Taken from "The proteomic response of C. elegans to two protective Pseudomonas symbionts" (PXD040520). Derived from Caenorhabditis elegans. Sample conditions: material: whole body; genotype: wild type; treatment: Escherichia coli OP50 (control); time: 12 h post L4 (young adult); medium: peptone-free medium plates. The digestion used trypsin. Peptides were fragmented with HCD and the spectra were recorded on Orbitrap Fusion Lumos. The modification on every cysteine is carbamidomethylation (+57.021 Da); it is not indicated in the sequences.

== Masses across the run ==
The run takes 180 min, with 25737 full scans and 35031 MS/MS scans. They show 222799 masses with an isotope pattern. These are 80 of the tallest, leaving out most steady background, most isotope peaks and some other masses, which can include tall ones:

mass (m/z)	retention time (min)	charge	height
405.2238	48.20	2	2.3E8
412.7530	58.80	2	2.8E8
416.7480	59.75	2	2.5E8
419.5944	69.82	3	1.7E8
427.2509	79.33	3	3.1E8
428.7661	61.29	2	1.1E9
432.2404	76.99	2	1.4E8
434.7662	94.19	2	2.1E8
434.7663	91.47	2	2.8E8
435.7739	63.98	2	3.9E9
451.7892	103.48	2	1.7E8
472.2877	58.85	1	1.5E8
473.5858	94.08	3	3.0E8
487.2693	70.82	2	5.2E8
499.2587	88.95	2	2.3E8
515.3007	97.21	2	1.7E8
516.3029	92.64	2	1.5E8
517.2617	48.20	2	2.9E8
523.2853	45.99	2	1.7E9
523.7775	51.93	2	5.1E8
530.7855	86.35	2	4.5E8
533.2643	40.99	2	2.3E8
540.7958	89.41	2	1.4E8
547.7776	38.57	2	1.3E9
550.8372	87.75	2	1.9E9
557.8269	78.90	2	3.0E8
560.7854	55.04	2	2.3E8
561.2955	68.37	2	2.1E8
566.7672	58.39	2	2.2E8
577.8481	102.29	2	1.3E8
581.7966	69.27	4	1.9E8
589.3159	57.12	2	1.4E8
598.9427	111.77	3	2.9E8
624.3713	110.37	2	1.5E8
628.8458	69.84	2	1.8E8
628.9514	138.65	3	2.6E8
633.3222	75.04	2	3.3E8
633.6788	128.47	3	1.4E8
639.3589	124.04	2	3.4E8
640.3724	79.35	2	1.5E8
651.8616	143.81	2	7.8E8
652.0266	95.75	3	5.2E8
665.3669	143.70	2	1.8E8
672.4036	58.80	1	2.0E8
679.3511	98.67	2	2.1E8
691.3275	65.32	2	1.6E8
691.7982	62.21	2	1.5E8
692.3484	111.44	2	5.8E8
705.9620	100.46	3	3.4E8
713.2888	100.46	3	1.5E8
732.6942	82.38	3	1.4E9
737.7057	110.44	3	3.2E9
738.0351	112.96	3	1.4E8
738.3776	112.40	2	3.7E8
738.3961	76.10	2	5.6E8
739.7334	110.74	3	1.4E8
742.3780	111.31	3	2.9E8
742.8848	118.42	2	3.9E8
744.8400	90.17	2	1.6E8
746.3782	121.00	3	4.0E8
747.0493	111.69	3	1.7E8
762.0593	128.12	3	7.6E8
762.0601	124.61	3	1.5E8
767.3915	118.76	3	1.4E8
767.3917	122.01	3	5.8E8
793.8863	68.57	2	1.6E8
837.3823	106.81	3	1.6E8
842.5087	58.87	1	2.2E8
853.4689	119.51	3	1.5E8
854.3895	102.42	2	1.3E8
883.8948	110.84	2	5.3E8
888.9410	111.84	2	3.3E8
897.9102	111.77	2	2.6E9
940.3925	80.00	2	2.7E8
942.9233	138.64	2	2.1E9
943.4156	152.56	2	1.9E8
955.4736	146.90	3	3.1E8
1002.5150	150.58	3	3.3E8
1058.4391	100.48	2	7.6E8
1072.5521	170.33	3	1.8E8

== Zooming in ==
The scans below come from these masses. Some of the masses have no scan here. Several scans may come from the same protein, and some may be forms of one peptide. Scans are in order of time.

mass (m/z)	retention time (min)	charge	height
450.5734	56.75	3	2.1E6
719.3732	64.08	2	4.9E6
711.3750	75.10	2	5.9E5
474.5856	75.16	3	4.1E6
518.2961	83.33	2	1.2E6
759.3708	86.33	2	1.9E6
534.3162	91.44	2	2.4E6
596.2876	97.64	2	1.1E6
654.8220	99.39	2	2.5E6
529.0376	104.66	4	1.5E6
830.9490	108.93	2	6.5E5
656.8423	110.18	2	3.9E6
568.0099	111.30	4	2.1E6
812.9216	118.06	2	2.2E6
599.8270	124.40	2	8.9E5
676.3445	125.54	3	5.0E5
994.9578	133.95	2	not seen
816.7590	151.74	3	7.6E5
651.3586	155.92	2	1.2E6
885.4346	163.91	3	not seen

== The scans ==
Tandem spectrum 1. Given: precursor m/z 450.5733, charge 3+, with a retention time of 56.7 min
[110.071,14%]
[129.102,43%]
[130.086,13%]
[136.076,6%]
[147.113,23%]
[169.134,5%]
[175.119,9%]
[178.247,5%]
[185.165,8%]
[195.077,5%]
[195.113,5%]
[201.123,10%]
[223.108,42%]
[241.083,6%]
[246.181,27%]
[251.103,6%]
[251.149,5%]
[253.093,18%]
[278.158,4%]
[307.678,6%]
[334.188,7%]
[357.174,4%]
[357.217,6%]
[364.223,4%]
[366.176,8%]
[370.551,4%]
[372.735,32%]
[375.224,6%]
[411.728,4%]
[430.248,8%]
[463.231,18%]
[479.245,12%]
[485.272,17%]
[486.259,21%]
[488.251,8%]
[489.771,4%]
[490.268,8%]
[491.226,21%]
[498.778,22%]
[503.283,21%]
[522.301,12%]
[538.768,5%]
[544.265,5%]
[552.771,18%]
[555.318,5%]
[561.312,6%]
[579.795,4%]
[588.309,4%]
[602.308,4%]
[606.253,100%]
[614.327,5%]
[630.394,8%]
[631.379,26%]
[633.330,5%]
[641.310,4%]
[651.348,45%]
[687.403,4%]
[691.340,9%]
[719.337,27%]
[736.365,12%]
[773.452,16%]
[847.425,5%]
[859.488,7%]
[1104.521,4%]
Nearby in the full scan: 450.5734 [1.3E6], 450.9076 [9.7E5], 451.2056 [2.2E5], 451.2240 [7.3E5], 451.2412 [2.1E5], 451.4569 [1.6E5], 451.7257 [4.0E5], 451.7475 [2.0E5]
Possible sequences:
#1 [-17.0265]-QELHDLKQEVK: confident
Marked peaks:
  606.253 b5+
  129.102 y1-H2O+
  372.735 y6++
  719.337 b6+
  246.181 y2+
  631.379 y5+
  147.113 y1+
  498.778 y8++
  503.283 y4+
  486.259 y4-NH3+
  491.226 b4+
  552.771 b9++
  253.093 int(HD)
  463.231 a4+
  485.272 y4-H2O+
  110.071 imm H
  130.086 y1-NH3+
  479.245 b8-H2O++
  691.340 a6+
  366.176 int(LHD)
  488.251 b8++
  430.248 y7++
  490.268 y8-NH3++
  859.488 y7+
  241.083 b2+
  375.224 y3+
  357.217 y3-H2O+
  307.678 y5-NH3++
  847.425 b7+
  555.318 y9++
  251.149 int(LH)
  489.771 y8-H2O++
  364.223 y6-NH3++
  370.551 y9+++
  357.174 int(QEV)
  602.308 b10++

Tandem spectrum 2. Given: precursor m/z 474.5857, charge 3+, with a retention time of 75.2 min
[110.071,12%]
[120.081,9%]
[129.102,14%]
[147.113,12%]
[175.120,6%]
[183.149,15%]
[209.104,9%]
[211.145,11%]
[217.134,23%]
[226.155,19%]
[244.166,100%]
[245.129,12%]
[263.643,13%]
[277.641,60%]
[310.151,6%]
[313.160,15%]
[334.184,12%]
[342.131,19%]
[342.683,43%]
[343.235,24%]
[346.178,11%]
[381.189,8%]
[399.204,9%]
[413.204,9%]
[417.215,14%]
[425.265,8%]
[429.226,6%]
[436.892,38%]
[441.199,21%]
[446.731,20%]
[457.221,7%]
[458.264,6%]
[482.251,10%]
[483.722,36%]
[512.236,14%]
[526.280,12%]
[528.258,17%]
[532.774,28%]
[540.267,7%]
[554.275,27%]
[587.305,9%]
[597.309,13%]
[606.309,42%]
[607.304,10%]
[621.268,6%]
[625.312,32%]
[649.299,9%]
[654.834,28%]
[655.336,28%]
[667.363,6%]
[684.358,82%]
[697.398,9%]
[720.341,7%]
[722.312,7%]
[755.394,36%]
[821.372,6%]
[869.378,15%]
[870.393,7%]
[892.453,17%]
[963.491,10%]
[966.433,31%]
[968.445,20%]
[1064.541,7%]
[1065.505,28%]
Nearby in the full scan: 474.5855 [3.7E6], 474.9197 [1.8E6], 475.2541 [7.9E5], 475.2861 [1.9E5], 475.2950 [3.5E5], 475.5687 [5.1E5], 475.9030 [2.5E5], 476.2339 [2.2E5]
Possible sequences:
#1 LPFTAHAPEDVPK: confident
Marked peaks:
  244.166 y2+
  684.358 y6+
  342.683 y6++
  606.309 y11++
  436.892 y12+++
  755.394 y7+
  625.312 int(PFTAHA)
  655.336 y12++ M+1
  654.834 y12++
  532.774 y10++
  554.275 int(PFTAH)
  343.235 y3+
  217.134 int(PF-CO)
  441.199 int(PEDV)
  446.731 y8++
  226.155 y2-H2O+
  342.131 int(PED)
  892.453 y8+
  183.149 a2+
  129.102 y1-H2O+
  417.215 int(PFTA)
  597.309 y11-H2O++
  110.071 imm H
  334.184 b6++
  245.129 int(PF)
  147.113 y1+
  211.145 b2+
  346.178 int(PFT)
  482.251 y9++
  963.491 y9+
  209.104 int(AH)
  120.081 imm F
  587.305 y5+
  381.189 int(TAHA)
  1064.541 y10+
  457.221 int(FTAH)
  540.267 b10++
  458.264 y4+
  667.363 b6+
  310.151 int(TAH)

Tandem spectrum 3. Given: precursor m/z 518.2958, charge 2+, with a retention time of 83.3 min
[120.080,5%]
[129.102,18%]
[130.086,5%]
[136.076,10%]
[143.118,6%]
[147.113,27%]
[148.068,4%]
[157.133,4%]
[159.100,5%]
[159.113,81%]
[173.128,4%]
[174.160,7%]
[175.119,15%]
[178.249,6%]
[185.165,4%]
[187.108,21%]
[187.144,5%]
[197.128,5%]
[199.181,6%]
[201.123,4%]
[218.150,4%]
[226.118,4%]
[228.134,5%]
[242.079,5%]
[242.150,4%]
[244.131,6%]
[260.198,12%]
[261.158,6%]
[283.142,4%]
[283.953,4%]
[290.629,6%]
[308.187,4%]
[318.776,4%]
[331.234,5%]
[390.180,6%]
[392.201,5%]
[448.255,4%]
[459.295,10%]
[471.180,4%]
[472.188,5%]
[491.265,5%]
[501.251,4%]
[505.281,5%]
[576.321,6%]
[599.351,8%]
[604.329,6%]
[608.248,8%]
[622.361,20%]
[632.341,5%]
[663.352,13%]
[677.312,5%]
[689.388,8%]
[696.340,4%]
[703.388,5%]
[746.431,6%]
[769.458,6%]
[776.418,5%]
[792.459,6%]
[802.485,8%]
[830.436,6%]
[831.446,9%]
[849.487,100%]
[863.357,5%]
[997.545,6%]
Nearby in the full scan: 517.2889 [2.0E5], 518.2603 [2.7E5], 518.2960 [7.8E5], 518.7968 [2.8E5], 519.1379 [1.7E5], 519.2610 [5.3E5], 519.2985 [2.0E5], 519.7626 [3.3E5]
Possible sequences:
#1 SVGGLYGALAK: confident
Marked peaks:
  849.487 y9+
  159.113 a2+
  147.113 y1+
  187.108 b2+
  622.361 y6+
  129.102 y1-H2O+
  459.295 y5+
  136.076 imm Y
  792.459 y8+
  244.131 b3+
  130.086 y1-NH3+
  331.234 y3+
  228.134 int(GGL)
  242.150 int(GAL)
  201.123 y2-NH3+
  218.150 y2+
  283.142 b4-H2O+
  226.118 b3-H2O+

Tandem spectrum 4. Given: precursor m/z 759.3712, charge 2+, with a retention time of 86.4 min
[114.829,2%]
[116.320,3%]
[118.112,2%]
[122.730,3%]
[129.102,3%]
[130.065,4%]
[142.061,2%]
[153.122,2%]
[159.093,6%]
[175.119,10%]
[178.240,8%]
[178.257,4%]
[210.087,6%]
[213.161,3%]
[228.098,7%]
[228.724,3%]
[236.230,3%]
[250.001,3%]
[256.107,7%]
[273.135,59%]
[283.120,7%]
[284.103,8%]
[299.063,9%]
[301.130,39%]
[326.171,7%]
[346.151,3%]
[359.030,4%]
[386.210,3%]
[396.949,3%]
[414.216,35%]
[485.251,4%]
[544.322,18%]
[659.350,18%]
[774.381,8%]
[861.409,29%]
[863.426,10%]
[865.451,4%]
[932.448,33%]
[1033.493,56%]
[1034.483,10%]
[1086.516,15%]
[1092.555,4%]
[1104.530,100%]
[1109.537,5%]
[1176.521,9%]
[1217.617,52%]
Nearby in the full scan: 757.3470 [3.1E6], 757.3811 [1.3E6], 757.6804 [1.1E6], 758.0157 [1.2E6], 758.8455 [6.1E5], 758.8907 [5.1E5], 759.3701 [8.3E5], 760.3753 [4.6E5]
Possible sequences:
#1 NWIATASDDQQIR: confident
Marked peaks:
  1104.530 y10+
  273.135 a2+
  1033.493 y9+
  1217.617 y11+
  301.130 b2+
  414.216 b3+
  932.448 y8+
  861.409 y7+
  544.322 y4+
  659.350 y5+
  1086.516 y10-H2O+
  175.119 y1+
  774.381 y6+
  284.103 b2-NH3+
  283.120 b2-H2O+
  159.093 imm W
  485.251 b4+

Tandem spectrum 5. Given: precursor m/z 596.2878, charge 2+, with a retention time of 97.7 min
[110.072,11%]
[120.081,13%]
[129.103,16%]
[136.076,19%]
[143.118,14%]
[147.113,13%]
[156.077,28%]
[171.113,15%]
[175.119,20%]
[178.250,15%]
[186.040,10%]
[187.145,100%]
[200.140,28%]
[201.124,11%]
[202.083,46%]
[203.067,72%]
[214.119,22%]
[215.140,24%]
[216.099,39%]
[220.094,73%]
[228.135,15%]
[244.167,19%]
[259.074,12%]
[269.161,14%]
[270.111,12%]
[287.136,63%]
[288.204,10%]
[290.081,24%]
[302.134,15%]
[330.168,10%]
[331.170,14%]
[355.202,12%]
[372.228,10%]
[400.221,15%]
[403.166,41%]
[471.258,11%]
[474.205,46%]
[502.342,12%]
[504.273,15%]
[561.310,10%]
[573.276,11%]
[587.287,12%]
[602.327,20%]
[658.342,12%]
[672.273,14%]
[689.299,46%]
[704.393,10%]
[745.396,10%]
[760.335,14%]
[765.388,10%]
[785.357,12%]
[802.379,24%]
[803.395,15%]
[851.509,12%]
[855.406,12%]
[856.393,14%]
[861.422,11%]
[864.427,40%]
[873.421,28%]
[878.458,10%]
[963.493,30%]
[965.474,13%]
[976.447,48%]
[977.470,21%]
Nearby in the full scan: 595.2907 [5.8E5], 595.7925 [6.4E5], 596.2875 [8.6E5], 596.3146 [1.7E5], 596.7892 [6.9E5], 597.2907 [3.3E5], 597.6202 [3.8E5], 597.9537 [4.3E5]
Possible sequences:
#1 TNAICEIAVNS: confident
Marked peaks:
  220.094 y2+
  203.067 y2-NH3+
  287.136 b3+
  202.083 y2-H2O+
  689.299 b6+
  474.205 int(AICE)
  403.166 int(ICE)
  216.099 b2+
  873.421 b8+
  802.379 b7+
  400.221 b4+
  302.134 y3-NH3+
  672.273 b6-NH3+
  856.393 b8-NH3+
  785.357 b7-NH3+
  587.287 precursor-H2O++
  855.406 b8-H2O+
  270.111 b3-NH3+
  372.228 a4+

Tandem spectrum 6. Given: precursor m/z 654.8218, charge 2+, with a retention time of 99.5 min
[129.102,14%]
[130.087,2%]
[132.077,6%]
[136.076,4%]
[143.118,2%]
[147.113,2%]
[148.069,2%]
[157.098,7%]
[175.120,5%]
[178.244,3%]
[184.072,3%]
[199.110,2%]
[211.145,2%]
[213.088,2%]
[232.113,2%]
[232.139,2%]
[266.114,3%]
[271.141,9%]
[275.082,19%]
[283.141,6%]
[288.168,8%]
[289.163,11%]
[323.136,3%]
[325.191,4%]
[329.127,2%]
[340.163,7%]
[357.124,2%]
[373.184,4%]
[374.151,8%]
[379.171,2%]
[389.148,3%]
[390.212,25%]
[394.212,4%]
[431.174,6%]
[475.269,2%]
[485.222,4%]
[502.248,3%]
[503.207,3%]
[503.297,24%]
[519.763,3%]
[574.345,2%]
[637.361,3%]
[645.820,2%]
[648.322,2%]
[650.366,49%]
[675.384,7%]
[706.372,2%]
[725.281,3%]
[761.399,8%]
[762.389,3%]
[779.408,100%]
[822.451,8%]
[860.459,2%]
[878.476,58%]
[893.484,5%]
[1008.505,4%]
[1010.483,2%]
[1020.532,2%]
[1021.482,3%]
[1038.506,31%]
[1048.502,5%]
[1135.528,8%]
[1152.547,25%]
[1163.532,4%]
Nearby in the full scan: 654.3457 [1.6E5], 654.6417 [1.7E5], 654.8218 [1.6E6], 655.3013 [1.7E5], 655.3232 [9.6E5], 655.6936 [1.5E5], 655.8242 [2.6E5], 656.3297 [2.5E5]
Possible sequences:
#1 GVNCVEFLTGGR: confident
Marked peaks:
  779.408 y7+
  878.476 y8+
  650.366 y6+
  1038.506 y9+
  1152.547 y10+
  390.212 y4+
  503.297 y5+
  275.082 int(NC)
  129.102 a2+
  289.163 y3+
  271.141 b3+
  374.151 int(VNC)
  1135.528 y10-NH3+
  761.399 y7-H2O+
  157.098 b2+
  431.174 b4+
  175.120 y1+
  373.184 y4-NH3+
  519.763 y9++
  389.148 int(CVE)
  762.389 y7-NH3+
  1021.482 y9-NH3+
  860.459 y8-H2O+
  645.820 precursor-H2O++
  232.139 y2+

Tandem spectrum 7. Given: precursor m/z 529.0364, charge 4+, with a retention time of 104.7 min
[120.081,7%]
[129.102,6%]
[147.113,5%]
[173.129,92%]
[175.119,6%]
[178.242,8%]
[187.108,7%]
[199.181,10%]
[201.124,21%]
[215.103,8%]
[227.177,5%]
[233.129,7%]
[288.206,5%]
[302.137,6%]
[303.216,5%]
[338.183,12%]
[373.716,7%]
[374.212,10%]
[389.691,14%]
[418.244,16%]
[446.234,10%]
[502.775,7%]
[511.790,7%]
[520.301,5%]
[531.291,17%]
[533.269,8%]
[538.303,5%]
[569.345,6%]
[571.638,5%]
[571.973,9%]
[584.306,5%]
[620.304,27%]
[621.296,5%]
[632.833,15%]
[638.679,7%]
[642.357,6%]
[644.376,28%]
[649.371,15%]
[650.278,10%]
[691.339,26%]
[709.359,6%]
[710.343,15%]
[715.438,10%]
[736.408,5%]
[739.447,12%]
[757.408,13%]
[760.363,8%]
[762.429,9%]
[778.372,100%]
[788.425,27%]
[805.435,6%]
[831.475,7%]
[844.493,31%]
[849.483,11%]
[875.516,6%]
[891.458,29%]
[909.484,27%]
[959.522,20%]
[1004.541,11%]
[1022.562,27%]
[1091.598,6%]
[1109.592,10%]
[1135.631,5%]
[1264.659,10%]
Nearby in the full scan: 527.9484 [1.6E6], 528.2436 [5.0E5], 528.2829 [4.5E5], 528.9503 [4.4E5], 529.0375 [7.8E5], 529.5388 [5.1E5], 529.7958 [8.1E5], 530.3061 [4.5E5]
Possible sequences:
#1 SLTVHPTLPYLISASDDRK: confident
Marked peaks:
  778.372 y7+
  173.129 a2+
  891.458 y8+
  620.304 y5+
  788.425 y14++
  691.339 y6+
  201.124 b2+
  418.244 y3+
  632.833 y11++
  389.691 y7++
  338.183 int(TVH)
  1004.541 y9+
  849.483 b8+
  199.181 int(LI-CO)
  1264.659 y11+
  446.234 y8++
  374.212 int(LPY)
  571.973 y15+++ M+1
  760.363 y7-H2O+
  533.269 y4+
  831.475 b8-H2O+
  502.775 y9++
  1091.598 b10-H2O+
  129.102 y1-H2O+
  538.303 b5+
  147.113 y1+
  227.177 int(LI)
  303.216 y2+
  736.408 b7+
  571.638 y15+++
  584.306 y10++
Another precursor seems to contribute: VDSLLNELR [z=2] - y1+ 175.119, b2+ 215.103, y2+ 288.206, b3+ 302.137, y4+ 531.291, y5+ 644.376, y7+ 844.493, y8+ 959.522

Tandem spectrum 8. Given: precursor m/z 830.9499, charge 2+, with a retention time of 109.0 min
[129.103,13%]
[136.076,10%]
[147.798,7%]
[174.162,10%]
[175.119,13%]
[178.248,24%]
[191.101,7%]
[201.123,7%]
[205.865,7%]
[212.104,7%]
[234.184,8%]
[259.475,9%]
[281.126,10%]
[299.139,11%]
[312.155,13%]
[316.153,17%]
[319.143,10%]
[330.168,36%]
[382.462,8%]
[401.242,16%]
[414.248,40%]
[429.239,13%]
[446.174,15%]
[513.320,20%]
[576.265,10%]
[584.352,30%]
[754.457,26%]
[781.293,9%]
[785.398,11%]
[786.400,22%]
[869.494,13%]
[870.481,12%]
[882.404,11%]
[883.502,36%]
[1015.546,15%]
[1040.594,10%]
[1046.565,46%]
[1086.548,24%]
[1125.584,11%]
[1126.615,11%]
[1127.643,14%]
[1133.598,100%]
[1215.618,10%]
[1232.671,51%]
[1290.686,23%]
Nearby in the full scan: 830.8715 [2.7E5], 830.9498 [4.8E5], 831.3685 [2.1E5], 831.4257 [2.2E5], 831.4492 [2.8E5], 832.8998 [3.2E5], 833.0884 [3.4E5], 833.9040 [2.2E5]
Possible sequences:
#1 ITDVVSYEAVAVPAAR: confident
Marked peaks:
  1133.598 y11+
  1232.671 y12+
  1046.565 y10+
  414.248 y4+
  883.502 y9+
  330.168 b3+
  584.352 y6+
  754.457 y8+
  513.320 y5+
  316.153 int(TDV)
  401.242 a4+
  429.239 b4+
  312.155 b3-H2O+
  175.119 y1+
  136.076 imm Y

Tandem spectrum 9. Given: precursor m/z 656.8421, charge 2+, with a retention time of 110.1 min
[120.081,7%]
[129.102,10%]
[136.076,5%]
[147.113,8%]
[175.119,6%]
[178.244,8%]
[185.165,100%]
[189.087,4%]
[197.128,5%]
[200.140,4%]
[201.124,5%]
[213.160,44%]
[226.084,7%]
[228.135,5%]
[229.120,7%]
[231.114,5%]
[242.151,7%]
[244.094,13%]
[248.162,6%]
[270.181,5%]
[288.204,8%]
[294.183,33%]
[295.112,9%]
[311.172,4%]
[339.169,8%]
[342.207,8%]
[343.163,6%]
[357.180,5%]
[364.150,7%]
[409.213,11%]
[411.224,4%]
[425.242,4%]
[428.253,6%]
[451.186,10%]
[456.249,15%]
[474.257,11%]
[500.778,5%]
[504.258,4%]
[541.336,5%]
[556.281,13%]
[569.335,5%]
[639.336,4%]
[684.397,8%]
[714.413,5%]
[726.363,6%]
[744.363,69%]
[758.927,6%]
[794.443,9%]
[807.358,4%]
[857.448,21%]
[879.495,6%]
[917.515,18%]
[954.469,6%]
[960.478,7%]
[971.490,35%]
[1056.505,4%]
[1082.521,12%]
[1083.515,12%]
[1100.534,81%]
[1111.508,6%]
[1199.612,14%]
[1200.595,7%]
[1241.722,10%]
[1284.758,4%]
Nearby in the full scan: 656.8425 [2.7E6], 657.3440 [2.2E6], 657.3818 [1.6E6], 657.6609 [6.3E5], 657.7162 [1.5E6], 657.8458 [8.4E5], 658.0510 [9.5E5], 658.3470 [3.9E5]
Possible sequences:
#1 IVENISTFDFK: confident
Marked peaks:
  185.165 a2+
  1100.534 y9+
  744.363 y6+
  213.160 b2+
  971.490 y8+
  294.183 y2+
  857.448 y7+
  456.249 b4+
  1199.612 y10+
  556.281 y4+
  244.094 int(EN)
  1083.515 y9-NH3+
  1082.521 y9-H2O+
  409.213 y3+
  451.186 int(STFD)
  129.102 y1-H2O+
  147.113 y1+
  342.207 b3+
  339.169 int(ENI-H2O)
  226.084 int(EN-H2O)
  120.081 imm F
  229.120 int(VE)
  364.150 int(TFD)
  343.163 int(VEN)
  726.363 y6-H2O+
  428.253 a4+
  954.469 y8-NH3+
  357.180 int(ENI)
  541.336 a5+
  201.124 int(IS)
  569.335 b5+
  228.135 int(NI)
  189.087 int(ST)
  200.140 int(NI-CO)
  639.336 b6-NH3+

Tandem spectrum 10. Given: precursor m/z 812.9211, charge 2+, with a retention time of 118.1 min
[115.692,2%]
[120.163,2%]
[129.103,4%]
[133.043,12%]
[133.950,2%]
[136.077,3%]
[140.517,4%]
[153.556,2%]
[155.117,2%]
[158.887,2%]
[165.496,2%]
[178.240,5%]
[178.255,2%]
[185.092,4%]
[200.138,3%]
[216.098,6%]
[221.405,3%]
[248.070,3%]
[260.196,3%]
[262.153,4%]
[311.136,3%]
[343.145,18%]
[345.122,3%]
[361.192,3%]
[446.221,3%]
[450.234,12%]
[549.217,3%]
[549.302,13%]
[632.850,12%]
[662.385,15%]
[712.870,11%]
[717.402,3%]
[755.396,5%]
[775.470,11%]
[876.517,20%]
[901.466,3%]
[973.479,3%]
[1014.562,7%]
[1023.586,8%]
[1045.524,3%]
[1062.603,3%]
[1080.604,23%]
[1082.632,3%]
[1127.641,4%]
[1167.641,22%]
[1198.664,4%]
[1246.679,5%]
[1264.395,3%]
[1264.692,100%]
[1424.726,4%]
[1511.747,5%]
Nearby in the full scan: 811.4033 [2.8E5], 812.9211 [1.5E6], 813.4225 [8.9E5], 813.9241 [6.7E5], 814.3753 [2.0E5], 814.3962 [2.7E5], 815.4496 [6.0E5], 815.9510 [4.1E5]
Possible sequences:
#1 ISCPSGFTLLVSTSR: confident
Marked peaks:
  1264.692 y12+
  1080.604 y10+
  1167.641 y11+
  876.517 y8+
  343.145 b3-H2O+
  662.385 y6+
  549.302 y5+
  450.234 y4+
  632.850 y12++
  133.043 imm C(cam)
  775.470 y7+
  712.870 y13++
  1023.586 y9+
  1246.679 y12-H2O+
  1511.747 y14+
  262.153 y2+
  1424.726 y13+
  185.092 int(PS)
  345.122 int(SCP)
  248.070 int(SC)
  1062.603 y10-H2O+

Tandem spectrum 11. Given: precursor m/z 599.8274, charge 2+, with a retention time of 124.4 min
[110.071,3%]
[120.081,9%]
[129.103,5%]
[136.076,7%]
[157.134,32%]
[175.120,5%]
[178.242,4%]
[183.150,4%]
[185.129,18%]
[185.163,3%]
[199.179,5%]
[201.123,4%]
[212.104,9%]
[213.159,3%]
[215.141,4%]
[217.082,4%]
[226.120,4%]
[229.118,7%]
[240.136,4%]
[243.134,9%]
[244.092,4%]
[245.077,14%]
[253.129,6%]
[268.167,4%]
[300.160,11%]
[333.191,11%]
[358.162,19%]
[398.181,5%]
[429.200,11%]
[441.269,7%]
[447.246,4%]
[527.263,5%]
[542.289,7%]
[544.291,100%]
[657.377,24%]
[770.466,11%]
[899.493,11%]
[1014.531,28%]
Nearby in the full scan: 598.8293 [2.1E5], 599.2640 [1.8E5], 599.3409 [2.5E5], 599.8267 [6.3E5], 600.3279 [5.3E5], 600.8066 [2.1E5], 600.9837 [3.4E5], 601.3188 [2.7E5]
Possible sequences:
#1 ALDELIPNWK: confident
Marked peaks:
  544.291 y4+
  157.134 a2+
  1014.531 y8+
  657.377 y5+
  358.162 int(LDE)
  185.129 b2+
  245.077 int(DE)
  333.191 y2+
  770.466 y6+
  899.493 y7+
  300.160 b3+
  429.200 b4+
  212.104 int(PN)
  243.134 int(EL)
  229.118 int(LD)
  542.289 b5+
  527.263 y4-NH3+
  129.103 y1-H2O+
  398.181 int(PNW)
  215.141 int(EL-CO)
  201.123 int(LD-CO)
  217.082 int(DE-CO)
  447.246 y3+

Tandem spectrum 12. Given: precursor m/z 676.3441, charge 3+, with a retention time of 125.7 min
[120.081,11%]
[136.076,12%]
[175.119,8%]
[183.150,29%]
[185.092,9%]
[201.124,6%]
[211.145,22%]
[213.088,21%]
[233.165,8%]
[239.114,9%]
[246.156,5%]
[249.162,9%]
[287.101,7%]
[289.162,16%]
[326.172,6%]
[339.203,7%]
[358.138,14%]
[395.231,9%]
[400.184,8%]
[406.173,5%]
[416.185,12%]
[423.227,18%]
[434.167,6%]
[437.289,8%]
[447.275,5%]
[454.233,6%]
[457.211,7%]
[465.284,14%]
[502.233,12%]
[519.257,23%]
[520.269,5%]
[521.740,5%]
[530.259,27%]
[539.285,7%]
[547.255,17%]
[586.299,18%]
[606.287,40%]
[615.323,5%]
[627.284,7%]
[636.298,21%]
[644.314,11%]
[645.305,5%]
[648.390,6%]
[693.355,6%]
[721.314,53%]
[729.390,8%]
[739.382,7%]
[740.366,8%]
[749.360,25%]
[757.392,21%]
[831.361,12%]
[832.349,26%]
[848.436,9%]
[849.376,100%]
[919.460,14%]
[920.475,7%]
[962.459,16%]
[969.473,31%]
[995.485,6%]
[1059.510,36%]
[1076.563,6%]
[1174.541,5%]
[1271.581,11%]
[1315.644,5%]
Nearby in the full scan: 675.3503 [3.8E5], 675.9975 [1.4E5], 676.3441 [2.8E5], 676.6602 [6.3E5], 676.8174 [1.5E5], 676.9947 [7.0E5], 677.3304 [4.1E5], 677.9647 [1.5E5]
Possible sequences:
#1 NDQVPLDVNLAVYGGPEAR: fairly confident
Marked peaks:
  749.360 y7+
  586.299 y6+
  919.460 y9+
  358.138 b3+
  136.076 imm Y
  848.436 y8+
  175.119 y1+
  457.211 b4+
  995.485 b9+
  454.233 y4-H2O+
  246.156 y2+
Another precursor seems to contribute: IGNDFPLPDPIQDSTENR [z=3] - y2+ 289.162, b4+ 400.184, y4+ 519.257, b5+ 547.255, y5+ 606.287, y6+ 721.314, b7+ 757.392, y7+ 849.376, y8+ 962.459, b9+ 969.473, y9+ 1059.510, y10+ 1174.541

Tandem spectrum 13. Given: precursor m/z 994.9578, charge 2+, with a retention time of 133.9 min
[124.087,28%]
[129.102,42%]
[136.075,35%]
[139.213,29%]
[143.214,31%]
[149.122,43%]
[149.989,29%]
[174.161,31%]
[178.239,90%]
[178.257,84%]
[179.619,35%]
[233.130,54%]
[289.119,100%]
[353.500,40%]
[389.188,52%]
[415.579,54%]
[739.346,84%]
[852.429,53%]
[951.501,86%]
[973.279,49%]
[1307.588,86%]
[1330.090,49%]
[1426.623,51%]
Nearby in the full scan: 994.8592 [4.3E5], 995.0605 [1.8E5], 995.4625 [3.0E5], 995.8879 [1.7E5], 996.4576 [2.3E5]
Possible sequences: no peptide assigned

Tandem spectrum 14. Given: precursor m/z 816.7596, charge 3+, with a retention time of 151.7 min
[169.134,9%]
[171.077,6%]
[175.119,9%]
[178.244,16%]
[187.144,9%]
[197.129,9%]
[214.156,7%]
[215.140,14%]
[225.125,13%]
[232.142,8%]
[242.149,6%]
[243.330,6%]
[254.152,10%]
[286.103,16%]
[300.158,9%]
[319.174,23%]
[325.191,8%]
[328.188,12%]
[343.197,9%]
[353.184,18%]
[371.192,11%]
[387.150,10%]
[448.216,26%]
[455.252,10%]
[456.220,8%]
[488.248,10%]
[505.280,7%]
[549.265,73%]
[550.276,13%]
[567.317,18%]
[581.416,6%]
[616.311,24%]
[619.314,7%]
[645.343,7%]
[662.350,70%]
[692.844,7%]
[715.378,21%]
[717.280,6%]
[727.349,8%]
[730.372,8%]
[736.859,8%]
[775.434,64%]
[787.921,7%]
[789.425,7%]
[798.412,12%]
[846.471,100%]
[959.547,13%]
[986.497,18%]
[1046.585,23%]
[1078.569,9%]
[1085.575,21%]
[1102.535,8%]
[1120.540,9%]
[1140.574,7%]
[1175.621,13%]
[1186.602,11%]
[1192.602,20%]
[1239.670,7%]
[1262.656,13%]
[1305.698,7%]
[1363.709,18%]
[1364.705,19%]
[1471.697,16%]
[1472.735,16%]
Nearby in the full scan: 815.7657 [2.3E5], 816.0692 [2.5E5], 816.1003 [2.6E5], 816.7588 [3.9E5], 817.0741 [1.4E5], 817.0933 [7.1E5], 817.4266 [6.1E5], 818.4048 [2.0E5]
Possible sequences:
#1 ELGAPVYQQVTSESIAILTESGR: confident
Marked peaks:
  846.471 y8+
  549.265 y5+
  662.350 y6+
  775.434 y7+
  448.216 y4+
  616.311 int(PVYQQ)
  1046.585 y10+
  319.174 y3+
  1085.575 b10+
  715.378 int(PVYQQV)
  1364.705 y13+ M+1
  1363.709 y13+
  567.317 b6+
  353.184 b4-H2O+
  986.497 b9+
  1471.697 b14-H2O+
  215.140 a2+
  1175.621 y11+
  1262.656 y12+
  225.125 b2-H2O+
  959.547 y9+
  1186.602 b11+
  371.192 b4+
  488.248 int(PVYQ)
  197.129 int(PV)
  300.158 b3+
  169.134 int(PV-CO)
  175.119 y1+
  343.197 a4+
  232.142 y2+
  730.372 b7+
  242.149 int(LGA)
Another precursor seems to contribute: LDVLSNELMINMLK [z=2] - b3+ 328.188, y4+ 505.280, y10+ 1192.602, y11+ 1305.698

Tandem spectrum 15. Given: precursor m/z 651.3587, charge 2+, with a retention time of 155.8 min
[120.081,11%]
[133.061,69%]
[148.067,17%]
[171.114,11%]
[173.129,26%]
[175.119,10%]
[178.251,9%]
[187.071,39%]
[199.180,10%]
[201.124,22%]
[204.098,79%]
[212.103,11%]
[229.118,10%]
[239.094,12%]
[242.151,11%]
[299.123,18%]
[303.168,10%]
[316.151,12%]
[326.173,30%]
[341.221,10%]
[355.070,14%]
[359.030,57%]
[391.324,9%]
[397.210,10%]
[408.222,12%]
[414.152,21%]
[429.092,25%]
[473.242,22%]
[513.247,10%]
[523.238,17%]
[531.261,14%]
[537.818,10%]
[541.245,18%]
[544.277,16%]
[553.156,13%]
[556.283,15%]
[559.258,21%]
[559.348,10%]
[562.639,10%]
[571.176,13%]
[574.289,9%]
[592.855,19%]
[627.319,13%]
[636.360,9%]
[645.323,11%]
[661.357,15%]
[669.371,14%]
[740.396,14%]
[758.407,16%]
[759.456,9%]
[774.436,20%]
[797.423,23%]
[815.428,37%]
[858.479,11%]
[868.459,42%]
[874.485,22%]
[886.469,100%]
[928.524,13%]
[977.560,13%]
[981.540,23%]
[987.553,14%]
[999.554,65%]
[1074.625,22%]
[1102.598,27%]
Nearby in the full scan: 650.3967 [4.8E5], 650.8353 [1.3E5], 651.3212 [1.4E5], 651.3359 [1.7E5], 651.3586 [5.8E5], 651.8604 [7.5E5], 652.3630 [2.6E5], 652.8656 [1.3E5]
Possible sequences:
#1 APLDFTIGAIVAN: confident
Marked peaks:
  886.469 b9+
  204.098 y2+
  133.061 y1+
  999.554 b10+
  868.459 b9-H2O+
  187.071 y2-NH3+
  815.428 b8+
  326.173 int(PLD)
  797.423 b8-H2O+
  981.540 b10-H2O+
  201.124 int(LD-CO)
  473.242 int(PLDF)
  544.277 b5+
  758.407 b7+
  740.396 b7-H2O+
  627.319 b6-H2O+
  645.323 b6+
  242.151 int(IGA)
  858.479 a9+
  120.081 imm F
  171.114 int(IG)
  397.210 b4+
  303.168 y3+
  341.221 int(GAIV)
  229.118 int(LD)
  574.289 int(PLDFT)

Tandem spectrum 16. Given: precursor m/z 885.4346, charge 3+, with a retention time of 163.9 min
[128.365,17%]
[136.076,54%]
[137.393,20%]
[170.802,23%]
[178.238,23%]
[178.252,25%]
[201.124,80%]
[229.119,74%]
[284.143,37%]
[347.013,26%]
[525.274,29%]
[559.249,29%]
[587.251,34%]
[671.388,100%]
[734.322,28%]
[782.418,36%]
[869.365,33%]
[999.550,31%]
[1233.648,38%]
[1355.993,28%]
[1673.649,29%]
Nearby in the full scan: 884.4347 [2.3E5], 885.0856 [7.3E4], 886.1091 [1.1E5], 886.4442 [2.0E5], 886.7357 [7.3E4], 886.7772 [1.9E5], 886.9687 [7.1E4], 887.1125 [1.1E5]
Possible sequences: no confident match

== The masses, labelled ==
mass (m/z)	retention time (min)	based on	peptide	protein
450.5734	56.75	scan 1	[-17.0265]-QELHDLKQEVK	eat-6
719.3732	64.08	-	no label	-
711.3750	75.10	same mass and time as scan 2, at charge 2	LPFTAHAPEDVPK	exc-15
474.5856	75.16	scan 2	LPFTAHAPEDVPK	exc-15
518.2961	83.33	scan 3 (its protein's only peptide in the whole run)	SVGGLYGALAK	exos-7 (rests on one peptide)
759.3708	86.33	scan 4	NWIATASDDQQIR	Beta'-coat protein (A0A1D3PDA8)
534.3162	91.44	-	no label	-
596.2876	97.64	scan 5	TNAICEIAVNS	clec-47
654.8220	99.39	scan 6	GVNCVEFLTGGR	Beta'-coat protein (A0A1D3PDA8)
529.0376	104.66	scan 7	SLTVHPTLPYLISASDDRK	Beta'-coat protein (A0A1D3PDA8)
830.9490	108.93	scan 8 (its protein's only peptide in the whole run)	ITDVVSYEAVAVPAAR	lpin-1 (rests on one peptide)
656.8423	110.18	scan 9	IVENISTFDFK	exc-15
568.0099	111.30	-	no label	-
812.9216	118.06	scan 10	ISCPSGFTLLVSTSR	clec-47
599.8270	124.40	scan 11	ALDELIPNWK	let-721
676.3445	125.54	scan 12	NDQVPLDVNLAVYGGPEAR	let-721
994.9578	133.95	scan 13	no label	-
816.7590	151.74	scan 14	ELGAPVYQQVTSESIAILTESGR	let-721
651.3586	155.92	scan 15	APLDFTIGAIVAN	AD domain-containing protein (A0A486WUL5)
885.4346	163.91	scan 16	no label	-

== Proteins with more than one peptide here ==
- Scans 2 and 9: 2 peptides of NADP-dependent oxidoreductase domain-containing protein (exc-15, Q22352). These scans cover residues 81-93 and 275-285 of its 333 residues.
- Scans 4, 6 and 7: 3 peptides of Beta'-coat protein (CELE_Y41C4A.32, A0A1D3PDA8). These scans cover residues 67-79, 101-119 and 184-195 of its 291 residues.
- Scans 5 and 10: 2 peptides of C-type lectin domain-containing protein (clec-47, O18076). These scans cover residues 21-35 and 150-160 of its 160 residues.
- Scans 11, 12 and 14: 3 peptides of Electron transfer flavoprotein-ubiquinone oxidoreductase, mitochondrial (let-721, Q11190). These scans cover residues 105-137 and 520-538 of its 597 residues.